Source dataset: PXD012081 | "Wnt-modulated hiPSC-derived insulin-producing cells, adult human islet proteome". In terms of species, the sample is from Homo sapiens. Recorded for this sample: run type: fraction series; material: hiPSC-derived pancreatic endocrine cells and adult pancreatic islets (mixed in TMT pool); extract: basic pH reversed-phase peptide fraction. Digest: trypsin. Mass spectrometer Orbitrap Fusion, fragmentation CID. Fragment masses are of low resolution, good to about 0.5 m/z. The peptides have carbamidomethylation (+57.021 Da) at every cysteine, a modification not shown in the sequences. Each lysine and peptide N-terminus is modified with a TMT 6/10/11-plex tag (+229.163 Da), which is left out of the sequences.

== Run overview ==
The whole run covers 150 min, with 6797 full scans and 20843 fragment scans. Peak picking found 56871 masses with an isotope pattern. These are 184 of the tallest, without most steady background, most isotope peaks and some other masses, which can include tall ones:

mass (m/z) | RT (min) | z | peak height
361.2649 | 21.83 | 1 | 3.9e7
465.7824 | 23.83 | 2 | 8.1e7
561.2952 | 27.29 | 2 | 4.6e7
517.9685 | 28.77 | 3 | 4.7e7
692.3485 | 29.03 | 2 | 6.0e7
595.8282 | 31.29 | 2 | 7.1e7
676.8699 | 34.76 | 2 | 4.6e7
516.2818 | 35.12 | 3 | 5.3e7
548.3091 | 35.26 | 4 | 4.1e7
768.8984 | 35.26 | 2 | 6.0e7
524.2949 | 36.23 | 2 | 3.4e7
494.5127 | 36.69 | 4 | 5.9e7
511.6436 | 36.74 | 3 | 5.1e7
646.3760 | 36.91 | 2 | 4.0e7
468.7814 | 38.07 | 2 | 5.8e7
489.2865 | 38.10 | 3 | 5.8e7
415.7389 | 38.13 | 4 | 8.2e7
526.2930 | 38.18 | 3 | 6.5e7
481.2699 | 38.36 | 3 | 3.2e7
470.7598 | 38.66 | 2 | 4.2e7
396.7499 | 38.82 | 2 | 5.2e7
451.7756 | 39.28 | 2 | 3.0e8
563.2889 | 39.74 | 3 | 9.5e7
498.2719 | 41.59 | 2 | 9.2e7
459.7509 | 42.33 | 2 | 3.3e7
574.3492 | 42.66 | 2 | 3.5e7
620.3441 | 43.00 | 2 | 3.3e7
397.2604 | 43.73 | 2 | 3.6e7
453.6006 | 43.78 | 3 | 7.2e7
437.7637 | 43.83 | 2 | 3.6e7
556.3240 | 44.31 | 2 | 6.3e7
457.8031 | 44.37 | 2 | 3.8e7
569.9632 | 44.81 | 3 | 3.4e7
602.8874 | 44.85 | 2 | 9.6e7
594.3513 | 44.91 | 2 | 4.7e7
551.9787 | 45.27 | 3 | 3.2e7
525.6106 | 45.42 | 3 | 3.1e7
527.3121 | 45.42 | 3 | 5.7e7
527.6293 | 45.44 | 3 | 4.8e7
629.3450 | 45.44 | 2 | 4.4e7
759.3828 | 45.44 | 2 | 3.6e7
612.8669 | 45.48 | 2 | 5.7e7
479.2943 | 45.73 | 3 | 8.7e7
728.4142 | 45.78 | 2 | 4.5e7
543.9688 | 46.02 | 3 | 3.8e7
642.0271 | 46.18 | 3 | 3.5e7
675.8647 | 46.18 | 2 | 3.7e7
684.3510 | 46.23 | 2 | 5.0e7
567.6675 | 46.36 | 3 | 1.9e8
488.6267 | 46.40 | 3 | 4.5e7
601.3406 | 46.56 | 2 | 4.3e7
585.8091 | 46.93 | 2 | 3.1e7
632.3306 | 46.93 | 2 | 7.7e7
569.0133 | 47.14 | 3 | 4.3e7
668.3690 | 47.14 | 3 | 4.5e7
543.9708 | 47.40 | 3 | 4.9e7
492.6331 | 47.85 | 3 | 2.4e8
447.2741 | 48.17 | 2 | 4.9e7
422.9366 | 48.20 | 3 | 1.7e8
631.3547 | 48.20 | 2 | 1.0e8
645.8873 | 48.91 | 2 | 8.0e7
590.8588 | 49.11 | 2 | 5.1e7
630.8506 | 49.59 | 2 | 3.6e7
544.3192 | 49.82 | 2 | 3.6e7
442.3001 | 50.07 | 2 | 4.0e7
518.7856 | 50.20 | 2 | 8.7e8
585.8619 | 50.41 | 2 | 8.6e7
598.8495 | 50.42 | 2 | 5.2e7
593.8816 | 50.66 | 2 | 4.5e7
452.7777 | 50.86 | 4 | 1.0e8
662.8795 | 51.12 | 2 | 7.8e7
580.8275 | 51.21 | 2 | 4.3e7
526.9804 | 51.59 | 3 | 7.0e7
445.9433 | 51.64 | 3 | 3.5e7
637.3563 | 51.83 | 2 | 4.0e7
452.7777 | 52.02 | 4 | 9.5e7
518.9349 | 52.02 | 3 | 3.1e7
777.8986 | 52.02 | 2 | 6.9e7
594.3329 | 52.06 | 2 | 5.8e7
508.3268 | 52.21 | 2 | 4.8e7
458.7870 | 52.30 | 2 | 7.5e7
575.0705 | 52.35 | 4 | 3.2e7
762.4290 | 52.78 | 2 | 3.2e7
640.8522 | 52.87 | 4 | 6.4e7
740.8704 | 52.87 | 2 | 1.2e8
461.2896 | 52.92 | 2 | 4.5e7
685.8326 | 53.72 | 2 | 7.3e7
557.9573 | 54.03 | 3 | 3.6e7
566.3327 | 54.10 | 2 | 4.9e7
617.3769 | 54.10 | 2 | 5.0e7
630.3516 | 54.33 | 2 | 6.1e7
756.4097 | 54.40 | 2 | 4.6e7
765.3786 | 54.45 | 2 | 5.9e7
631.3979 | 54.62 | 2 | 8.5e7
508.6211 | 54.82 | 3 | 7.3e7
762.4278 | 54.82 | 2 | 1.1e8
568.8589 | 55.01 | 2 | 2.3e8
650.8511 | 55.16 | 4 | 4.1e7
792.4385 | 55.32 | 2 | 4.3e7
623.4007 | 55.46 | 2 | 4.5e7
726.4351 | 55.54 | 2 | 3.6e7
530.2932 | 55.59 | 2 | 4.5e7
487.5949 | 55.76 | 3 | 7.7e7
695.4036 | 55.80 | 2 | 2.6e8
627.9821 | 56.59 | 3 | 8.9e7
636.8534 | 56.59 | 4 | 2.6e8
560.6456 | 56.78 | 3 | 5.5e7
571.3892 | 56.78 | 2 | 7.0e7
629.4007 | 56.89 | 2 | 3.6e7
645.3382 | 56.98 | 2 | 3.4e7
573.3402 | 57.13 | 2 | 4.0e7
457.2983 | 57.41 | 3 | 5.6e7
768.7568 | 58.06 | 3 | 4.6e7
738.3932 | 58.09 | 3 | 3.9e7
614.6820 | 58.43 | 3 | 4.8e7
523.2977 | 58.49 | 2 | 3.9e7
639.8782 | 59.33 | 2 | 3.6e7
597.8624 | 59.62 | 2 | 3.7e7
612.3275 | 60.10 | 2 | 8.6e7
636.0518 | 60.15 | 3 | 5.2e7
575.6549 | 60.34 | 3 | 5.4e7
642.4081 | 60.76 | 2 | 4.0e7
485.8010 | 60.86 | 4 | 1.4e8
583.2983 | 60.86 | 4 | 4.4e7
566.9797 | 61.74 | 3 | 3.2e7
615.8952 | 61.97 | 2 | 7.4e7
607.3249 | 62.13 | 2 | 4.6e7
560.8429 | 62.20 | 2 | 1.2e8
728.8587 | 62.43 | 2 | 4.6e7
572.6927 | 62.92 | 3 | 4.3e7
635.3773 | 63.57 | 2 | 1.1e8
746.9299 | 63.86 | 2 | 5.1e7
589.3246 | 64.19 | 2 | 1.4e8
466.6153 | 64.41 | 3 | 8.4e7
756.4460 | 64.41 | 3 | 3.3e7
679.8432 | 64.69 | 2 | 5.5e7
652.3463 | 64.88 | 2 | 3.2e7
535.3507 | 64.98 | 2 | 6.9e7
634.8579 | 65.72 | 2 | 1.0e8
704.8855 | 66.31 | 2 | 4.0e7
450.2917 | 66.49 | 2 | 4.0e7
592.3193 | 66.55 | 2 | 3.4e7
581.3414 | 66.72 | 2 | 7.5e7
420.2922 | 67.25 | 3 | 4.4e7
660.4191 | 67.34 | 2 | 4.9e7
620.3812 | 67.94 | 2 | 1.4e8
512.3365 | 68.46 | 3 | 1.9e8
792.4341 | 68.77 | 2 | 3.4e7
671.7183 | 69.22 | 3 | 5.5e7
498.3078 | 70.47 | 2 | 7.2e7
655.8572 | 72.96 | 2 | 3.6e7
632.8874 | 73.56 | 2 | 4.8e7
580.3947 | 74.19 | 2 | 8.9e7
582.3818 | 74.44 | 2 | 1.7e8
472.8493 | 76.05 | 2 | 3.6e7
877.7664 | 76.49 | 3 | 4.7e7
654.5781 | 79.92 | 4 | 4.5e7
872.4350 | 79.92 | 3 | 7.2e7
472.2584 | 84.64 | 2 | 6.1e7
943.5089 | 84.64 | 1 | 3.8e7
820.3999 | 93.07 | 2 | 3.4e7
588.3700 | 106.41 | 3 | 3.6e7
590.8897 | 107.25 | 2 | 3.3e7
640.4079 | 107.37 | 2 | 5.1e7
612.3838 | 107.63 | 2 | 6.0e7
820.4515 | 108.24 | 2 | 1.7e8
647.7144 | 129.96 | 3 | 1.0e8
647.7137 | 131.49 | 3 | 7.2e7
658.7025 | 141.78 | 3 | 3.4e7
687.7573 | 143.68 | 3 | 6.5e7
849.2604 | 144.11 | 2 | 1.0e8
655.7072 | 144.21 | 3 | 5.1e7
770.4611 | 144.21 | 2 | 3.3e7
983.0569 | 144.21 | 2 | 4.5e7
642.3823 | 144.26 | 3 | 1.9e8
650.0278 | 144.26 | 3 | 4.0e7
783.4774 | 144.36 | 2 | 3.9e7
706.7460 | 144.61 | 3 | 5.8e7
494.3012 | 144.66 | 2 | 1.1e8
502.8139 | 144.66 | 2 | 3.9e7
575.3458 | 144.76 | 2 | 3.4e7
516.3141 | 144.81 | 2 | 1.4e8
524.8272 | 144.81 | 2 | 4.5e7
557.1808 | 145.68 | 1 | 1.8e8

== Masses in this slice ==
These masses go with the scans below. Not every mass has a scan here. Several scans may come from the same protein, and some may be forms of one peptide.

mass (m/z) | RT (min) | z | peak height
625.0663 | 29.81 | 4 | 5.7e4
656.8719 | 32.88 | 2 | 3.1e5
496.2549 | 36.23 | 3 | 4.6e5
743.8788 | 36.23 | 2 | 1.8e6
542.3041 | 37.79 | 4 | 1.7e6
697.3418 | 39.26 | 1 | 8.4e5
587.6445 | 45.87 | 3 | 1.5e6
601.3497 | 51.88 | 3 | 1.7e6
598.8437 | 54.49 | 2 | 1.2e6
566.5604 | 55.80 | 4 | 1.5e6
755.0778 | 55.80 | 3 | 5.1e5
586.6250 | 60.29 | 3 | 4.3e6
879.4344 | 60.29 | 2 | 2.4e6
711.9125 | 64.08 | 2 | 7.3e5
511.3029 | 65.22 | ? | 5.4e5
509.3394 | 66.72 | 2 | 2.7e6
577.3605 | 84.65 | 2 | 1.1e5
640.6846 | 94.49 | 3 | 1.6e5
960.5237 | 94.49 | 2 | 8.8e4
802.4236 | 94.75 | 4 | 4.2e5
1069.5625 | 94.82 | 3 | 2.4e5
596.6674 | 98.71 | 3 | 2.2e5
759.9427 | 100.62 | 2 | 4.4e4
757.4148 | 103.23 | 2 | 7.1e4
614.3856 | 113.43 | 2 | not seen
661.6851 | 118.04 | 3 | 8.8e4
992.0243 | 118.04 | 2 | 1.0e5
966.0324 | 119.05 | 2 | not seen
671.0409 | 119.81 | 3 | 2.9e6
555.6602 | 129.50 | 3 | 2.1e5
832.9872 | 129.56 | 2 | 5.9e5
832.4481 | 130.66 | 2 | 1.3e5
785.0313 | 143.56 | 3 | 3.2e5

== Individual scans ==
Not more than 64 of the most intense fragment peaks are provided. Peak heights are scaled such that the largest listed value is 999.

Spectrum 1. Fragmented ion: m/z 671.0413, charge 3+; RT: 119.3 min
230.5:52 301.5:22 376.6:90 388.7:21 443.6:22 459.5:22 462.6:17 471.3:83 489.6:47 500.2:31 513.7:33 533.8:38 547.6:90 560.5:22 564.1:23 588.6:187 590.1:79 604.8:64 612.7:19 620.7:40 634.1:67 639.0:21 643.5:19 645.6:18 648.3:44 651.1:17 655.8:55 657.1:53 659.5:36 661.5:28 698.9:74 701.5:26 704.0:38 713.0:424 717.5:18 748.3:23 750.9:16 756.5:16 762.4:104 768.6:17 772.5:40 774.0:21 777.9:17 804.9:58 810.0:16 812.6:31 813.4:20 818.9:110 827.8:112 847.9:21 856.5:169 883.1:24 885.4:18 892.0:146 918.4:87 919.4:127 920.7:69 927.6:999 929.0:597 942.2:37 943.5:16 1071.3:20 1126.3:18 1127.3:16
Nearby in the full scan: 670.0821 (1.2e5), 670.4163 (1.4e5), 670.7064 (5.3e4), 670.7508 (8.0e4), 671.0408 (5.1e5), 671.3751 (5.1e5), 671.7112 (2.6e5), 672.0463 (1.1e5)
Interpretation: ASAELALGENSEVLK plus a sodium ion in place of a proton (+21.982 Da), site not determined, 40%
Protein: Aspartate aminotransferase, mitochondrial (GOT2, P00505), if the peptide is right
Peaks accounted for:
376.6  y1
489.6  y2
804.9  y5
564.1  y8++
620.7  y9++
812.6  y13++
301.5  b1
459.5  b3
701.5  b5
772.5  b6
443.6  b7++
547.6  b9++
818.9  b14++
588.6  y3 or b4

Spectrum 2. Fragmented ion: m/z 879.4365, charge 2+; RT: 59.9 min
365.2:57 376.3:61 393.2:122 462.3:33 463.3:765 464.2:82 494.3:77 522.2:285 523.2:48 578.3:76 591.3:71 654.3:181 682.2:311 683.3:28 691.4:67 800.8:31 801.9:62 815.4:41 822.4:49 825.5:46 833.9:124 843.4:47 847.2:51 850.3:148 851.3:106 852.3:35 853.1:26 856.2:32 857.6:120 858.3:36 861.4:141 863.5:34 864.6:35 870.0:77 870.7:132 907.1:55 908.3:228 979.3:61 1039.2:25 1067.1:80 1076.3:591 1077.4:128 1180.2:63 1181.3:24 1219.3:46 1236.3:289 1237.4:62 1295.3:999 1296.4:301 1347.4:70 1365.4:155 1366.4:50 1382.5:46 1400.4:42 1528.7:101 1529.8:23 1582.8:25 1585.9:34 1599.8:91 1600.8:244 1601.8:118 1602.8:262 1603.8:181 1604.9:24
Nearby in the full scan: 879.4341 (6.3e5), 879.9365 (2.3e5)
Interpretation: YECPAGCLDSK, 99%
Protein: Cysteine-rich secretory protein LCCL domain-containing 1 (CRISPLD1, Q9H336)
Peaks accounted for:
376.3  y1
463.3  y2
578.3  y3
691.4  y4
908.3  y6
979.3  y7
1076.3  y8
1236.3  y9
1365.4  y10
393.2  b1
522.2  b2
682.2  b3
850.3  b5
907.1  b6
1067.1  b7
1295.3  b9
1382.5  b10
1347.4  y10-H2O
365.2  a1
494.3  a2
654.3  a3
464.2  y2 iso1
523.2  b2 iso1
1077.4  y8 iso1
1237.4  y9 iso1
1296.4  b9 iso1
1366.4  y10 iso1

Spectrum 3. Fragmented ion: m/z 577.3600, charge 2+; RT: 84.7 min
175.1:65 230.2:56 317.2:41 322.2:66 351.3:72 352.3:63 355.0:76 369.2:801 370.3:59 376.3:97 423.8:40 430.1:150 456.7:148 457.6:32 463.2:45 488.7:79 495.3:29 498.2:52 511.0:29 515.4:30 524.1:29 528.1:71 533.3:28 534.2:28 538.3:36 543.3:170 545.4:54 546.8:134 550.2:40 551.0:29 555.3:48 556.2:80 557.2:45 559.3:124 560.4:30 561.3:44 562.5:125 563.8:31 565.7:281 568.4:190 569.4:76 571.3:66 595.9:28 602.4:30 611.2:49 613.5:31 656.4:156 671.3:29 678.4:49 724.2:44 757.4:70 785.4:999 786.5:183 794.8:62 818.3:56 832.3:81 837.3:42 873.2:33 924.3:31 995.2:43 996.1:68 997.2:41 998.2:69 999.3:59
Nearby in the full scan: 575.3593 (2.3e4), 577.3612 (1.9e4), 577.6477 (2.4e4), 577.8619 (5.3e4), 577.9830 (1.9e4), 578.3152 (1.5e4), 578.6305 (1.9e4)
Interpretation: SLLLEPPR, 99%
Protein: Kelch-like protein 22 (KLHL22, Q53GT1)
Peaks accounted for:
175.1  y1
369.2  y3
498.2  y4
611.2  y5
317.2  b1
430.1  b2
543.3  b3
656.4  b4
785.4  b5
351.3  y3-H2O
515.4  a3
568.4  prec-H2O++
370.3  y3 iso1
786.5  b5 iso1

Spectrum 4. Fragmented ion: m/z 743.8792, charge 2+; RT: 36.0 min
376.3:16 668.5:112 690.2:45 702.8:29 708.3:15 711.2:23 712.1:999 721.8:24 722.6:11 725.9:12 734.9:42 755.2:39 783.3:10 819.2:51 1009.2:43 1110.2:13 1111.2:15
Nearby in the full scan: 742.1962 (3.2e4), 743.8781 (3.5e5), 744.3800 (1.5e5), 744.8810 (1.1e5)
Interpretation: M[+15.9949]TPEDYEK, 99%
Protein: NmrA-like family domain-containing protein 1 (NMRAL1, Q9HBL8)
Peaks accounted for:
376.3  y1
668.5  y3
1009.2  y6
819.2  b5
734.9  prec-H2O++

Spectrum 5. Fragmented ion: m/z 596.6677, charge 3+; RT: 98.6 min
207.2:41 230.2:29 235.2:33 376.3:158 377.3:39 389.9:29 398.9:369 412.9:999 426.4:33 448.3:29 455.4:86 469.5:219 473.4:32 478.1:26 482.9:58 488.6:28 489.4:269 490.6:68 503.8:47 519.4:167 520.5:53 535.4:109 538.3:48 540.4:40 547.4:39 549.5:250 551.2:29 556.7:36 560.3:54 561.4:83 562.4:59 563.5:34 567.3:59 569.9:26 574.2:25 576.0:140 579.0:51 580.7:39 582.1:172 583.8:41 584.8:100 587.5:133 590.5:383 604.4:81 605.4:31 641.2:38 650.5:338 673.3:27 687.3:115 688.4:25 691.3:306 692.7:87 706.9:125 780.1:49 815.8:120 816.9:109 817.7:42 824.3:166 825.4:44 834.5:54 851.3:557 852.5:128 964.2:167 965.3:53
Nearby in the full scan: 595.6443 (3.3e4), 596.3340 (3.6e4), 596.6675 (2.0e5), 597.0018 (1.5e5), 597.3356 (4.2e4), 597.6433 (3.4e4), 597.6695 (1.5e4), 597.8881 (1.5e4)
Interpretation: FAAAPHICSDLK, 99%
Protein: Pannexin-1 (PANX1, Q96RD7)
Peaks accounted for:
376.3  y1
489.4  y2
604.4  y3
691.3  y4
851.3  y5
964.2  y6
482.9  y6++
551.2  y7++
448.3  b2
519.4  b3
687.3  b5
824.3  b6
412.9  b6++
469.5  b7++
549.5  b8++
650.5  b10++
673.3  y4-H2O
490.6  y2 iso1
520.5  b3 iso1
605.4  y3 iso1
688.4  b5 iso1
825.4  b6 iso1
965.3  y6 iso1

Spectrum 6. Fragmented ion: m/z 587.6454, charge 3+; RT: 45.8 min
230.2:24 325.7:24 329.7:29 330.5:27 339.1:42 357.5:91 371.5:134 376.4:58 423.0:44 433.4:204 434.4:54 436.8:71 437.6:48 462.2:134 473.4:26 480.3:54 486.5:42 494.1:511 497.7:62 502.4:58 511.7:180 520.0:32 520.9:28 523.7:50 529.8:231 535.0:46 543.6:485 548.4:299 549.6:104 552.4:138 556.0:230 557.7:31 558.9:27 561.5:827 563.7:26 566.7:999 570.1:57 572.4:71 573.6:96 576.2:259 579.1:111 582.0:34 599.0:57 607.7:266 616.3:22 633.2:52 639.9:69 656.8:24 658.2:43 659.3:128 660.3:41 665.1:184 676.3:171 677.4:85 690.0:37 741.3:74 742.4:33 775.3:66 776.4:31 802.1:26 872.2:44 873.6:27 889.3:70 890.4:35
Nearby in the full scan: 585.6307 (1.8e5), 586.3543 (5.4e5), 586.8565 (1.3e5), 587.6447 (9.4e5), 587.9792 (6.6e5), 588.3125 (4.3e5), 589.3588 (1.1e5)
Interpretation: LNM[+15.9949]HMNVQN[+0.9840]GK, 95%
Protein: Amyloid-beta precursor protein (APP, P05067)
Peaks accounted for:
376.4  y1
433.4  y2
548.4  y3
676.3  y4
775.3  y5
579.1  y8++
741.3  b4
371.5  b4++
494.1  b6++
543.6  b7++
607.7  b8++
665.1  b9++
659.3  y4-NH3
576.2  a3
434.4  y2 iso1
660.3  y4-NH3 iso1
677.4  y4 iso1
742.4  b4 iso1
776.4  y5 iso1

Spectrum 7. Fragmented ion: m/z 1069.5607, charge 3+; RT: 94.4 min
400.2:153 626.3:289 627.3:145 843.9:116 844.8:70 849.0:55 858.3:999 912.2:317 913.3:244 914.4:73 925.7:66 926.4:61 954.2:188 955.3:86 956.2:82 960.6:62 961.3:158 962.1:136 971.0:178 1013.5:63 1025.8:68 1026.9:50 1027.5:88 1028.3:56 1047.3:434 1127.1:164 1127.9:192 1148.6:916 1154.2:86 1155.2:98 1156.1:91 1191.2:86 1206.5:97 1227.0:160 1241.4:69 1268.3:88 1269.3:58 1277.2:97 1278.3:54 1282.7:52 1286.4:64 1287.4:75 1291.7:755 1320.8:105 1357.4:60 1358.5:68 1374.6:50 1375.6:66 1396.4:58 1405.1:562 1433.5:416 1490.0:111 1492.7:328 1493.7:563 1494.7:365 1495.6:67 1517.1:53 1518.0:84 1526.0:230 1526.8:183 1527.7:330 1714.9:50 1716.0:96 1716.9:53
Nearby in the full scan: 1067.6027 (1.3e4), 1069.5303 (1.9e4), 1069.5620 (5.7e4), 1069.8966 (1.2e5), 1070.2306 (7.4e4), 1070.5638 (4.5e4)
Interpretation: LGPASAADTGSEAKPGALAEGAAEPEPQR, 99%
Protein: Telomeric repeat-binding factor 2-interacting protein 1 (TERF2IP, Q9NYB0)
Peaks accounted for:
626.3  y5
1492.7  y15
925.7  y16++
961.3  y17++
1025.8  y18++
1241.4  y23++
1013.5  b9
1714.9  b14
858.3  b14++
971.0  b17++
1027.5  b18++
1127.1  b20++
1191.2  b22++
1227.0  b23++
1517.1  b28++
849.0  b14-H2O++
400.2  y3 or b2
627.3  y5 iso1

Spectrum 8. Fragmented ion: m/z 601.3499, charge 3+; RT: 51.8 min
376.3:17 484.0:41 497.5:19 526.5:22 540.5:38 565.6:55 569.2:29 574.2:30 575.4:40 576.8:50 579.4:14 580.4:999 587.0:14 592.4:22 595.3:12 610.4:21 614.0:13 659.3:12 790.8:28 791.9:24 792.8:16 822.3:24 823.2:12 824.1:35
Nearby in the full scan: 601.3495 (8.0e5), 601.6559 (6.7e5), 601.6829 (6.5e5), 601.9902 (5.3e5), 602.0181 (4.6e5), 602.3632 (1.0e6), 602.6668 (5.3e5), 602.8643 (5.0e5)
Interpretation: KYSEIM[+15.9949]AEK, 90%
Protein: Deoxynucleotidyltransferase terminal-interacting protein 2 (DNTTIP2, Q5QJE6)
Peaks accounted for:
540.5  b5++

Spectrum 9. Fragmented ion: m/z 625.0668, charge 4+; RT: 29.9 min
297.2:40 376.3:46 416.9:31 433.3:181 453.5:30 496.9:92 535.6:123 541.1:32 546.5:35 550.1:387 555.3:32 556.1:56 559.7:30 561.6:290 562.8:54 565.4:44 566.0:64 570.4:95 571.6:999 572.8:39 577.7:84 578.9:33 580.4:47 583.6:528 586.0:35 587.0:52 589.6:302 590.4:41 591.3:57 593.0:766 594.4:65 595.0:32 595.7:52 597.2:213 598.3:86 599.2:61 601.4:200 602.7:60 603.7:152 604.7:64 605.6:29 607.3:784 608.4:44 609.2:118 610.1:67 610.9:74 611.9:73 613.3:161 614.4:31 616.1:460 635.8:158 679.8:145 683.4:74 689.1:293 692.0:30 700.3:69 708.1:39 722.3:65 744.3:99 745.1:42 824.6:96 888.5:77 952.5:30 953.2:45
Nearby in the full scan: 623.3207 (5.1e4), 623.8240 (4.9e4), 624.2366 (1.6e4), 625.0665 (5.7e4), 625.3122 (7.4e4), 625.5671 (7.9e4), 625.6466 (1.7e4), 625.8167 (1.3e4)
Interpretation: SHTGEKPYECQECGK, 99%
Protein: Zinc finger protein 136 (ZNF136, P52737)
Peaks accounted for:
376.3  y1
433.3  y2
722.3  y4
570.4  y7++
700.3  y9++
555.3  b3
679.8  b8++
744.3  b9++
824.6  b10++
888.5  b11++
953.2  b12++
635.8  b12+++
689.1  b13+++
594.4  b4-H2O
589.6  b7-H2O++
496.9  b9+++ or y6-H2O++
550.1  b10+++ or b6++
593.0  b11+++ or y3

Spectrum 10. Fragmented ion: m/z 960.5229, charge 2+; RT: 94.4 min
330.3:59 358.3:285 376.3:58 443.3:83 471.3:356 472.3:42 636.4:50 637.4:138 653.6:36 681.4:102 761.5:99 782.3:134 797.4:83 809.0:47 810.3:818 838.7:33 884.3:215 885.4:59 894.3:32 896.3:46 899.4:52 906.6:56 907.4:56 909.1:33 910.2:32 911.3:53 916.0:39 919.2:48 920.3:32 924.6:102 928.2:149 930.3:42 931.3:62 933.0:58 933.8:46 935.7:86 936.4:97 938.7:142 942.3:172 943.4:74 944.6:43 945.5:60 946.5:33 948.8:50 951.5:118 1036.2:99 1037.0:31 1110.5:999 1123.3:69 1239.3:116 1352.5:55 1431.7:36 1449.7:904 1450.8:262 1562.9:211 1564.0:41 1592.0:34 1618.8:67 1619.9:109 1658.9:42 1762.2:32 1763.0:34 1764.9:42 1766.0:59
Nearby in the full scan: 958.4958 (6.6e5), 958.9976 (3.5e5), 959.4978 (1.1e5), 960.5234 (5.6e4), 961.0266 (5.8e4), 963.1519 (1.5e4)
Interpretation: QLPLEPESPSGQVGPR, 99%
Protein: MAP7 domain-containing protein 1 (MAP7D1, Q3KQU3)
Peaks accounted for:
797.4  y8
884.3  y9
1110.5  y11
1239.3  y12
1352.5  y13
1449.7  y14
1562.9  y15
358.3  b1
471.3  b2
681.4  b4
810.3  b5
1036.2  b7
1592.0  b13
1431.7  y14-H2O
330.3  a1
443.3  a2
653.6  a4
782.3  y15++ or a5
951.5  prec-H2O++
472.3  b2 iso1
885.4  y9 iso1
1450.8  y14 iso1
1564.0  y15 iso1

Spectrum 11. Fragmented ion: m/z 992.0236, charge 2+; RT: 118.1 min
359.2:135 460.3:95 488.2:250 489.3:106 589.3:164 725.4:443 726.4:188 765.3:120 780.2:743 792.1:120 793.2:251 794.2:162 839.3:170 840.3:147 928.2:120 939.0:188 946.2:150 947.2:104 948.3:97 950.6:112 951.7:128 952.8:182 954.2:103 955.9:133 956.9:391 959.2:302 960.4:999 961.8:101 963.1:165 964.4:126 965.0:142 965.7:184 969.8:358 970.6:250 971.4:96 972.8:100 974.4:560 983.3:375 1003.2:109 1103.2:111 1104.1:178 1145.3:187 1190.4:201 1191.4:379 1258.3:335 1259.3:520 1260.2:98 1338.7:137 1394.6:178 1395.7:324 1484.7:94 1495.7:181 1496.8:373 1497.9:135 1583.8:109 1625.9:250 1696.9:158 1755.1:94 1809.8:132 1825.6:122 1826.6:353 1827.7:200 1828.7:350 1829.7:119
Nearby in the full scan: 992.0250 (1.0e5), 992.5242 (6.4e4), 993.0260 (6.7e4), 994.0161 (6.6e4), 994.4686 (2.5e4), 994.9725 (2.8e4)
Interpretation: EETGFSTYNPQVIIR, 99%
Protein: Laminin subunit alpha-2 (LAMA2, P24043)
Peaks accounted for:
725.4  y6
839.3  y7
1103.2  y9
1190.4  y10
1394.6  y12
1495.7  y13
359.2  b1
488.2  b2
589.3  b3
793.2  b5
1258.3  b9
963.1  b7-H2O
765.3  a5
983.3  prec-H2O++
489.3  b2 iso1
726.4  y6 iso1
794.2  b5 iso1

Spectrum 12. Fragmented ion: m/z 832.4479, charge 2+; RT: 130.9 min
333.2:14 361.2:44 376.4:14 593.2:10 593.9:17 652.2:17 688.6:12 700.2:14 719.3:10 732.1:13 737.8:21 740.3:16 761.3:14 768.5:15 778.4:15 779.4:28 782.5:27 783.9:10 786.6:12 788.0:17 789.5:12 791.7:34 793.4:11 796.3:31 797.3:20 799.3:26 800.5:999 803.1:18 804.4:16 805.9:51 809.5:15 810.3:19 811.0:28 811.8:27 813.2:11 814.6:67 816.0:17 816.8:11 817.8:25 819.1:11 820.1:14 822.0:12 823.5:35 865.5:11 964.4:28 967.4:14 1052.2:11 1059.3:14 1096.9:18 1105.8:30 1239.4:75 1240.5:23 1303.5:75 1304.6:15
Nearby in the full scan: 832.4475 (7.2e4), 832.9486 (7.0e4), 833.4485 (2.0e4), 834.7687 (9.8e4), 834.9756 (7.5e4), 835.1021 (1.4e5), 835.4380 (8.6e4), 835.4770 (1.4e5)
Interpretation: MPM[+15.9949]FIVNTNVPR, 90%
Protein: Macrophage migration inhibitory factor (MIF, P14174)
Peaks accounted for:
799.3  y7
1303.5  y11
361.2  b1
964.4  b6
782.5  y7-NH3
823.5  prec-H2O++
1304.6  y11 iso1

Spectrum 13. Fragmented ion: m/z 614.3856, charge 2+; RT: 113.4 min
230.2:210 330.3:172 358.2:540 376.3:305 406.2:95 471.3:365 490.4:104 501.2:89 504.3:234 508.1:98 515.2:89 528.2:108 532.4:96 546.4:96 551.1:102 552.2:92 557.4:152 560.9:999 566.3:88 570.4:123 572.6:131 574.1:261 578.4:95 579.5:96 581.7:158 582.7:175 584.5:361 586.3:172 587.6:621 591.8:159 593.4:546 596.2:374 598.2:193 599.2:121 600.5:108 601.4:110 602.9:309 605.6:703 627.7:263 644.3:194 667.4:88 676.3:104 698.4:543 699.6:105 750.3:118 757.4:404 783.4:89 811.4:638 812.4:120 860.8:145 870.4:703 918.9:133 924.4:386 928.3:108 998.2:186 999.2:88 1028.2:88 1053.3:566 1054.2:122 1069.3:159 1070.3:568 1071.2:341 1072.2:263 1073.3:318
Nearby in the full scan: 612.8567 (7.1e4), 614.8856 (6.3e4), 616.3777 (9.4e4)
Interpretation: QILNIIER, 99%
Protein: DNA excision repair protein ERCC-6-like (ERCC6L, Q2NKX8)
Peaks accounted for:
644.3  y5
757.4  y6
870.4  y7
358.2  b1
471.3  b2
584.5  b3
698.4  b4
811.4  b5
924.4  b6
566.3  b3-H2O
330.3  a1
605.6  prec-H2O++
812.4  b5 iso1

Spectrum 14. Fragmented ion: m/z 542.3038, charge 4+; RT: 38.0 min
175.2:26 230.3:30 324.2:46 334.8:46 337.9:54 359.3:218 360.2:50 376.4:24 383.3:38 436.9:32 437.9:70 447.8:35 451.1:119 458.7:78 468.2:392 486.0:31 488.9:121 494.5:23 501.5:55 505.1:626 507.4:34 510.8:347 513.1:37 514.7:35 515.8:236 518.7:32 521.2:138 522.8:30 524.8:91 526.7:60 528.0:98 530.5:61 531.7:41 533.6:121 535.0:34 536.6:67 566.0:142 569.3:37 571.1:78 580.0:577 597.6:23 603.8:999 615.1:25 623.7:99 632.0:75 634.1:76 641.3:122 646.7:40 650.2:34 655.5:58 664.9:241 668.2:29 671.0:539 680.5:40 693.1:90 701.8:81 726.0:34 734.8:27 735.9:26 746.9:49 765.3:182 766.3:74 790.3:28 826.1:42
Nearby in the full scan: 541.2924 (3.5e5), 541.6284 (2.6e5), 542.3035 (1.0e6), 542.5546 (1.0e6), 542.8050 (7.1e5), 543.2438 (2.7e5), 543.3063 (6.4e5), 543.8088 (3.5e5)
Interpretation: KSPEEESRPPPDLAR, 99%
Protein: RNA polymerase II-associated protein 1 (RPAP1, Q9BWH6)
Peaks accounted for:
175.2  y1
359.3  y3
571.1  y5
668.2  y6
765.3  y7
383.3  y7++
505.1  y9++
569.3  y10++
746.9  y13++
451.1  b4++
515.8  b5++
580.0  b6++
623.7  b7++
701.8  b8++
468.2  b8+++
641.3  b13+++
664.9  b14+++
650.2  y6-H2O
360.2  y3 iso1
766.3  y7 iso1

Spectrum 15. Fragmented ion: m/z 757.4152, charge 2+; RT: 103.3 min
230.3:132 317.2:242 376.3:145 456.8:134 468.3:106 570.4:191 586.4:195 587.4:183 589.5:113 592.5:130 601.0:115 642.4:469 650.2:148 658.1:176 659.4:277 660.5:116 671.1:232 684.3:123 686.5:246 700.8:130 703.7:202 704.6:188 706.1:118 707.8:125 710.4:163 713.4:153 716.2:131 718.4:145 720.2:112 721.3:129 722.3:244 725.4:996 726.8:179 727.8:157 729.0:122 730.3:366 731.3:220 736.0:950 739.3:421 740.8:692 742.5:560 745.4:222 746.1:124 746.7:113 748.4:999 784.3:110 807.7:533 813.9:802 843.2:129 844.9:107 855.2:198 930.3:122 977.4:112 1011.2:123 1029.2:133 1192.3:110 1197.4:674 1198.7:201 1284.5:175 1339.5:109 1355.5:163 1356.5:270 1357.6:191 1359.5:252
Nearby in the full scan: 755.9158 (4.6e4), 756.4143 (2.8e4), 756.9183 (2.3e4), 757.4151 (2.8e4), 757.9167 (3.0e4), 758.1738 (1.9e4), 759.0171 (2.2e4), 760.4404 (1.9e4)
Interpretation: SPTNTISVYFR, 99%
Protein: Seizure 6-like protein (SEZ6L, Q9BYH1)
Peaks accounted for:
671.1  y5
784.3  y6
1197.4  y10
317.2  b1
730.3  b5
843.2  b6
930.3  b7
1192.3  b9
1339.5  b10
748.4  prec-H2O++
731.3  b5 iso1

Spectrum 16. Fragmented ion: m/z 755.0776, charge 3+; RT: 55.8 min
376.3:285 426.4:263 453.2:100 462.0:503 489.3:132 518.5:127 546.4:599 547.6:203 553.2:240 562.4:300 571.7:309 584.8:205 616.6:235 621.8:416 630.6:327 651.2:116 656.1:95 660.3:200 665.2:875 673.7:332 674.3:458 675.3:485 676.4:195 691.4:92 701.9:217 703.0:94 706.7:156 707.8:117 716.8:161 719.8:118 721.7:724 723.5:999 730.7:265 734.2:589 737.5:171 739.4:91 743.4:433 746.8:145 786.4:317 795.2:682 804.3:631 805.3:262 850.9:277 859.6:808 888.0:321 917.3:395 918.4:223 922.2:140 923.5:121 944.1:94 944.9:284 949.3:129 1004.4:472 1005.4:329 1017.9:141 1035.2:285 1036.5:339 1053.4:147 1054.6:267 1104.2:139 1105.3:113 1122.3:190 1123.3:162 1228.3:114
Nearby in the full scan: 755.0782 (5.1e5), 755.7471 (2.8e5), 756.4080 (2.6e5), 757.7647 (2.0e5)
Interpretation: HNNQQALSHSIEEGLK, 99%
Protein: E3 ubiquitin-protein ligase RING2 (RNF2, Q99496)
Peaks accounted for:
376.3  y1
489.3  y2
546.4  y3
675.3  y4
804.3  y5
917.3  y6
1004.4  y7
571.7  y8++
706.7  y11++
949.3  y15++
426.4  b5++
922.2  b6
462.0  b6++
518.5  b7++
1122.3  b8
630.6  b9++
674.3  b10++
730.7  b11++
795.2  b12++
859.6  b13++
888.0  b14++
944.9  b15++
453.2  a2
676.4  y4 iso1
805.3  y5 iso1
918.4  y6 iso1
1005.4  y7 iso1
1123.3  b8 iso1

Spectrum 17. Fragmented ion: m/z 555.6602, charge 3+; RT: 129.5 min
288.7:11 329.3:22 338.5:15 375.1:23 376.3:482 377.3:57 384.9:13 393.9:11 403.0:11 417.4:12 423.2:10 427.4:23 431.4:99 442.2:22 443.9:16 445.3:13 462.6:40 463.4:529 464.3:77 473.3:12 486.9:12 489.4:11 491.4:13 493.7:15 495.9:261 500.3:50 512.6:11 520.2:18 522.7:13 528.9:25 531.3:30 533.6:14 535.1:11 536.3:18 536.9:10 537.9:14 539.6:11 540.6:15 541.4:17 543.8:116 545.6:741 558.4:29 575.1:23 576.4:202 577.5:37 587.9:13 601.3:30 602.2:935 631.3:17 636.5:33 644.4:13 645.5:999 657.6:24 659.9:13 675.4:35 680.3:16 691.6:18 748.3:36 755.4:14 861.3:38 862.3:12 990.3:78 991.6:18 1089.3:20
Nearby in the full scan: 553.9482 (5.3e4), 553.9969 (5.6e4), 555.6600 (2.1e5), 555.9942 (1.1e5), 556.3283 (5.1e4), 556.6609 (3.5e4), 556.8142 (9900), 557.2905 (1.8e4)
Interpretation: CTSLGIEVLSK, 99%
Protein: Glutathione hydrolase 7 (GGT7, Q9UJ14)
Peaks accounted for:
376.3  y1
463.4  y2
576.4  y3
675.4  y4
748.3  b5
861.3  b6
431.4  b6++
990.3  b7
495.9  b7++
545.6  b8++
602.2  b9++
645.5  b10++
558.4  y3-H2O
636.5  b10-H2O++
377.3  y1 iso1
464.3  y2 iso1
577.5  y3 iso1
862.3  b6 iso1

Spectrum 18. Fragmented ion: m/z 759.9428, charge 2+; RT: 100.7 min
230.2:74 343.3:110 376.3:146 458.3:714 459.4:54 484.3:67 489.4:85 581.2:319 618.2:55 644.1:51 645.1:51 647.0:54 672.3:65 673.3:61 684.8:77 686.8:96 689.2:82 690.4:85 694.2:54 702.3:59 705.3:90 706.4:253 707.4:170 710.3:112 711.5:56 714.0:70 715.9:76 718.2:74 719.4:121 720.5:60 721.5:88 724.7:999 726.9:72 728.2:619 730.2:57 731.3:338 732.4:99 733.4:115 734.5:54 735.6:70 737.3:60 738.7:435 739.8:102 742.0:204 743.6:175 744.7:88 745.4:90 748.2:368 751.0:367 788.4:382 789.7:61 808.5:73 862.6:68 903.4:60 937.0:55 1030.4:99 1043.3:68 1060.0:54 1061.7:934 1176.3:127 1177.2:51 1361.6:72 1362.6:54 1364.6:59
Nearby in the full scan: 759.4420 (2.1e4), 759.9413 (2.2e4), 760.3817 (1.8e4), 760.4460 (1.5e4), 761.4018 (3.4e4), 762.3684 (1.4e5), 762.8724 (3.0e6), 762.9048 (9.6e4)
Interpretation: IDDLSQEIK, 95%
Protein: Laminin subunit alpha-2 (LAMA2, P24043)
Peaks accounted for:
376.3  y1
489.4  y2
1061.7  y7
343.3  b1
458.3  b2
751.0  prec-H2O++
459.4  b2 iso1

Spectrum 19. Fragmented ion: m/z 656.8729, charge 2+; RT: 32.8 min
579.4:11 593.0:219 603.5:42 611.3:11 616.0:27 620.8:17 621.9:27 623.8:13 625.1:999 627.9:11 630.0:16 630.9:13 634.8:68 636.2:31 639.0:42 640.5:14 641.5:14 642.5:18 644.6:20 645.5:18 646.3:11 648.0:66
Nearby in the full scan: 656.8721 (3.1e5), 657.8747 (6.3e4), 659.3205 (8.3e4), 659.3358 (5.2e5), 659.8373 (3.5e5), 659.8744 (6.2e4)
Interpretation: M[+15.9949]AQTIM[+15.9949]K, 60%
Protein: V-type proton ATPase subunit D (ATP6V1D, Q9Y5K8), if the peptide is right
Peaks accounted for:
636.2  y3
648.0  prec-H2O++

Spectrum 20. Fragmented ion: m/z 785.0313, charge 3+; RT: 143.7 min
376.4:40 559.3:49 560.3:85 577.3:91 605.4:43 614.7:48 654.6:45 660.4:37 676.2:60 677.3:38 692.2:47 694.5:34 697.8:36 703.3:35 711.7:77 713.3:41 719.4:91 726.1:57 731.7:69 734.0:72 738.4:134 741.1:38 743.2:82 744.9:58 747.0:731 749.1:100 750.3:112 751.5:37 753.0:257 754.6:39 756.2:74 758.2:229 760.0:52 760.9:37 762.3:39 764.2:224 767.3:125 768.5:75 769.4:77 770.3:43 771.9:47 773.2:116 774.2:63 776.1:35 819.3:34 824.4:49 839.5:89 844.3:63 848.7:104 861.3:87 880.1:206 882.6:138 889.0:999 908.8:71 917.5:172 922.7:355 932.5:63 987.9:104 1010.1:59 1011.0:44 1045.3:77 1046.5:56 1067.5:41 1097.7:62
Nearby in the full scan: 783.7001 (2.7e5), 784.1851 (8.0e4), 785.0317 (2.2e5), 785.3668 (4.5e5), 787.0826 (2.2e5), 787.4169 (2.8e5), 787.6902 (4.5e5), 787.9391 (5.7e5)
Interpretation: VYINYYDM[+15.9949]NAANVGWNNS, 90%
Protein: Macrophage migration inhibitory factor (MIF, P14174)
Peaks accounted for:
577.3  y5
676.2  y6
861.3  y8
932.5  y9
605.4  b3
719.4  b4
882.6  b5
747.0  b10++
839.5  b12++
889.0  b13++
917.5  b14++
560.3  y5-NH3
880.1  b13-H2O++
773.2  y7-NH3 or b11-H2O++

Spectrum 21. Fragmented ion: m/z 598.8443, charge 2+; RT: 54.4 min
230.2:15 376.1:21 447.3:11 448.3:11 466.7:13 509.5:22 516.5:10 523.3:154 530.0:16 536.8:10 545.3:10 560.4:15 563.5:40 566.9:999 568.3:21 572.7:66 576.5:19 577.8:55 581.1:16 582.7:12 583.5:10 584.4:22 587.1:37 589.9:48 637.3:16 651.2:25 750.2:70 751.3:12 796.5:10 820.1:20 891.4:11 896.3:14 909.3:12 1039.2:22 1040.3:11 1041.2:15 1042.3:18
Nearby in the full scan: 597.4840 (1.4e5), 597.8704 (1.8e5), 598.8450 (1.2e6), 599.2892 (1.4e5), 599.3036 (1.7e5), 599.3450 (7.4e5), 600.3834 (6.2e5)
Interpretation: AFVSSTSIR, 90%
Protein: Zinc finger protein 136 (ZNF136, P52737)
Peaks accounted for:
563.5  y5
589.9  prec-H2O++

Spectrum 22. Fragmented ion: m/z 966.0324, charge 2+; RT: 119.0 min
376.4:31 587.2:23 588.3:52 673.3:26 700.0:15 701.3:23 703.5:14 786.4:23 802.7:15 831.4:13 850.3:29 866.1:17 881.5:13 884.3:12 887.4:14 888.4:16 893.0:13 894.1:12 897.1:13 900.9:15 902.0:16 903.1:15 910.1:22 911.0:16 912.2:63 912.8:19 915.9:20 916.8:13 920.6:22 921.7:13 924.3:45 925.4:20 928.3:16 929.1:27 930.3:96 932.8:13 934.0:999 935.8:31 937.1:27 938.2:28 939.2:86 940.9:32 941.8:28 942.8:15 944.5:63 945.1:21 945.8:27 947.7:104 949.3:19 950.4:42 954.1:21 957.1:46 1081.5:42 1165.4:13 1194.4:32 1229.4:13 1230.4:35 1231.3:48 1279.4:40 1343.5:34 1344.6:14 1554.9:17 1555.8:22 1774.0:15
Interpretation: M[+15.9949]SSSVISYQDLVK, 90%
Protein: Protein zwilch homolog (ZWILCH, Q9H900)
Peaks accounted for:
376.4  y1
588.3  y3
831.4  y5
1081.5  y7
1194.4  y8
850.3  b6
1343.5  b10
1555.8  b12
957.1  prec-H2O++
1344.6  b10 iso1

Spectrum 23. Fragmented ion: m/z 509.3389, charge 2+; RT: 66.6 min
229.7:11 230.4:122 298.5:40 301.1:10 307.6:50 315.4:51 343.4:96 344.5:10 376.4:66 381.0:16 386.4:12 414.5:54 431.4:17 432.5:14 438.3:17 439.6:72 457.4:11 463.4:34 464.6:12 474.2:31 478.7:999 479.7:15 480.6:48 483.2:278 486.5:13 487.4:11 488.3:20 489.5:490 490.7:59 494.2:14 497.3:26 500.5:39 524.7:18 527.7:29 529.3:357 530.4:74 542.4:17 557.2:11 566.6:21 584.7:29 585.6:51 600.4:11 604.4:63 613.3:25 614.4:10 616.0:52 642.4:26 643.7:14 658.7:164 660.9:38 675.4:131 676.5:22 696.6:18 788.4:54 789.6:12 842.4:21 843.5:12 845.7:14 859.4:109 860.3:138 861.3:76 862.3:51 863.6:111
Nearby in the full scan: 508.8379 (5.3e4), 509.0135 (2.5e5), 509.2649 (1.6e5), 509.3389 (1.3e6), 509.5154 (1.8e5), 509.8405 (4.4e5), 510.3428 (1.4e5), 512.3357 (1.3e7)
Interpretation: no peptide assigned

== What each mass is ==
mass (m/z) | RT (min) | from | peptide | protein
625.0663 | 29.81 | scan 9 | SHTGEKPYECQECGK | ZNF136
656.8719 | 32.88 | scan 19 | M[+15.9949]AQTIM[+15.9949]K (uncertain) | ATP6V1D, if the peptide is right
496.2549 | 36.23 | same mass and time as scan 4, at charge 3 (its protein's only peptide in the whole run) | M[+15.9949]TPEDYEK | NMRAL1 (rests on one peptide)
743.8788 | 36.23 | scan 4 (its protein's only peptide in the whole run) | M[+15.9949]TPEDYEK | NMRAL1 (rests on one peptide)
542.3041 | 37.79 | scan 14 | KSPEEESRPPPDLAR | RPAP1
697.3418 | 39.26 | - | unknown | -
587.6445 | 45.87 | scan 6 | LNM[+15.9949]HMNVQN[+0.9840]GK | APP
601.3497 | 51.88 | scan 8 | KYSEIM[+15.9949]AEK | DNTTIP2
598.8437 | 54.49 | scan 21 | AFVSSTSIR | ZNF136
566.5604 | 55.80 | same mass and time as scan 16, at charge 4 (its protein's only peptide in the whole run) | HNNQQALSHSIEEGLK | RNF2 (rests on one peptide)
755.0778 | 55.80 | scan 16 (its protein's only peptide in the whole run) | HNNQQALSHSIEEGLK | RNF2 (rests on one peptide)
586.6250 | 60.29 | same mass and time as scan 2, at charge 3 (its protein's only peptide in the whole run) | YECPAGCLDSK | CRISPLD1 (rests on one peptide)
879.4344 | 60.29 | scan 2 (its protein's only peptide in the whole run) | YECPAGCLDSK | CRISPLD1 (rests on one peptide)
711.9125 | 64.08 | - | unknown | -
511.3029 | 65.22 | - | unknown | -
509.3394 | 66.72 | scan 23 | unknown | -
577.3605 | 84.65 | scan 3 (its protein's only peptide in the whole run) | SLLLEPPR | KLHL22 (rests on one peptide)
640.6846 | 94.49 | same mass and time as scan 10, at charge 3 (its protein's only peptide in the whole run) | QLPLEPESPSGQVGPR | MAP7D1 (rests on one peptide)
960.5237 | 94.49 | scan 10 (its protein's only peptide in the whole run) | QLPLEPESPSGQVGPR | MAP7D1 (rests on one peptide)
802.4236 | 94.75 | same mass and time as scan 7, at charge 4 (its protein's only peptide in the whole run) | LGPASAADTGSEAKPGALAEGAAEPEPQR | TERF2IP (rests on one peptide)
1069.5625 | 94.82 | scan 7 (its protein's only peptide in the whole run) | LGPASAADTGSEAKPGALAEGAAEPEPQR | TERF2IP (rests on one peptide)
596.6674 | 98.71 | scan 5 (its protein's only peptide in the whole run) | FAAAPHICSDLK | PANX1 (rests on one peptide)
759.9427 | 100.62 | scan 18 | IDDLSQEIK | LAMA2
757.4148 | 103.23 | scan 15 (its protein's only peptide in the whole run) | SPTNTISVYFR | SEZ6L (rests on one peptide)
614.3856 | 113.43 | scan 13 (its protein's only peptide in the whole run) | QILNIIER | ERCC6L (rests on one peptide)
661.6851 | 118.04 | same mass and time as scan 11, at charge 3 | EETGFSTYNPQVIIR | LAMA2
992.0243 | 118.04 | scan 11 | EETGFSTYNPQVIIR | LAMA2
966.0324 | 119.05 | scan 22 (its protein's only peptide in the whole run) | M[+15.9949]SSSVISYQDLVK | ZWILCH (rests on one peptide)
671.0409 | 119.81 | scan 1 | ASAELALGENSEVLK plus a sodium ion in place of a proton (+21.982 Da), site not determined (only a guess) | GOT2, if the peptide is right
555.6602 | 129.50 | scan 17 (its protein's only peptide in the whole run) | CTSLGIEVLSK | GGT7 (rests on one peptide)
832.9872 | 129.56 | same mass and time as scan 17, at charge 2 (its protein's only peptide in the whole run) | CTSLGIEVLSK | GGT7 (rests on one peptide)
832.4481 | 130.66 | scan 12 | MPM[+15.9949]FIVNTNVPR | MIF
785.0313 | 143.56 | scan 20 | VYINYYDM[+15.9949]NAANVGWNNS | MIF

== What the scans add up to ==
- Scans 9 and 21: 2 peptides of Zinc finger protein 136 (ZNF136, P52737). These scans cover residues 217-231 and 428-436 of its 540 residues.
- Scans 11 and 18: 2 peptides of Laminin subunit alpha-2 (LAMA2, P24043). These scans cover residues 1263-1277 and 1874-1882 of its 3122 residues.
- Scans 12 and 20: 2 peptides of Macrophage migration inhibitory factor (MIF, P14174). These scans cover residues 1-12 and 95-112 of its 115 residues.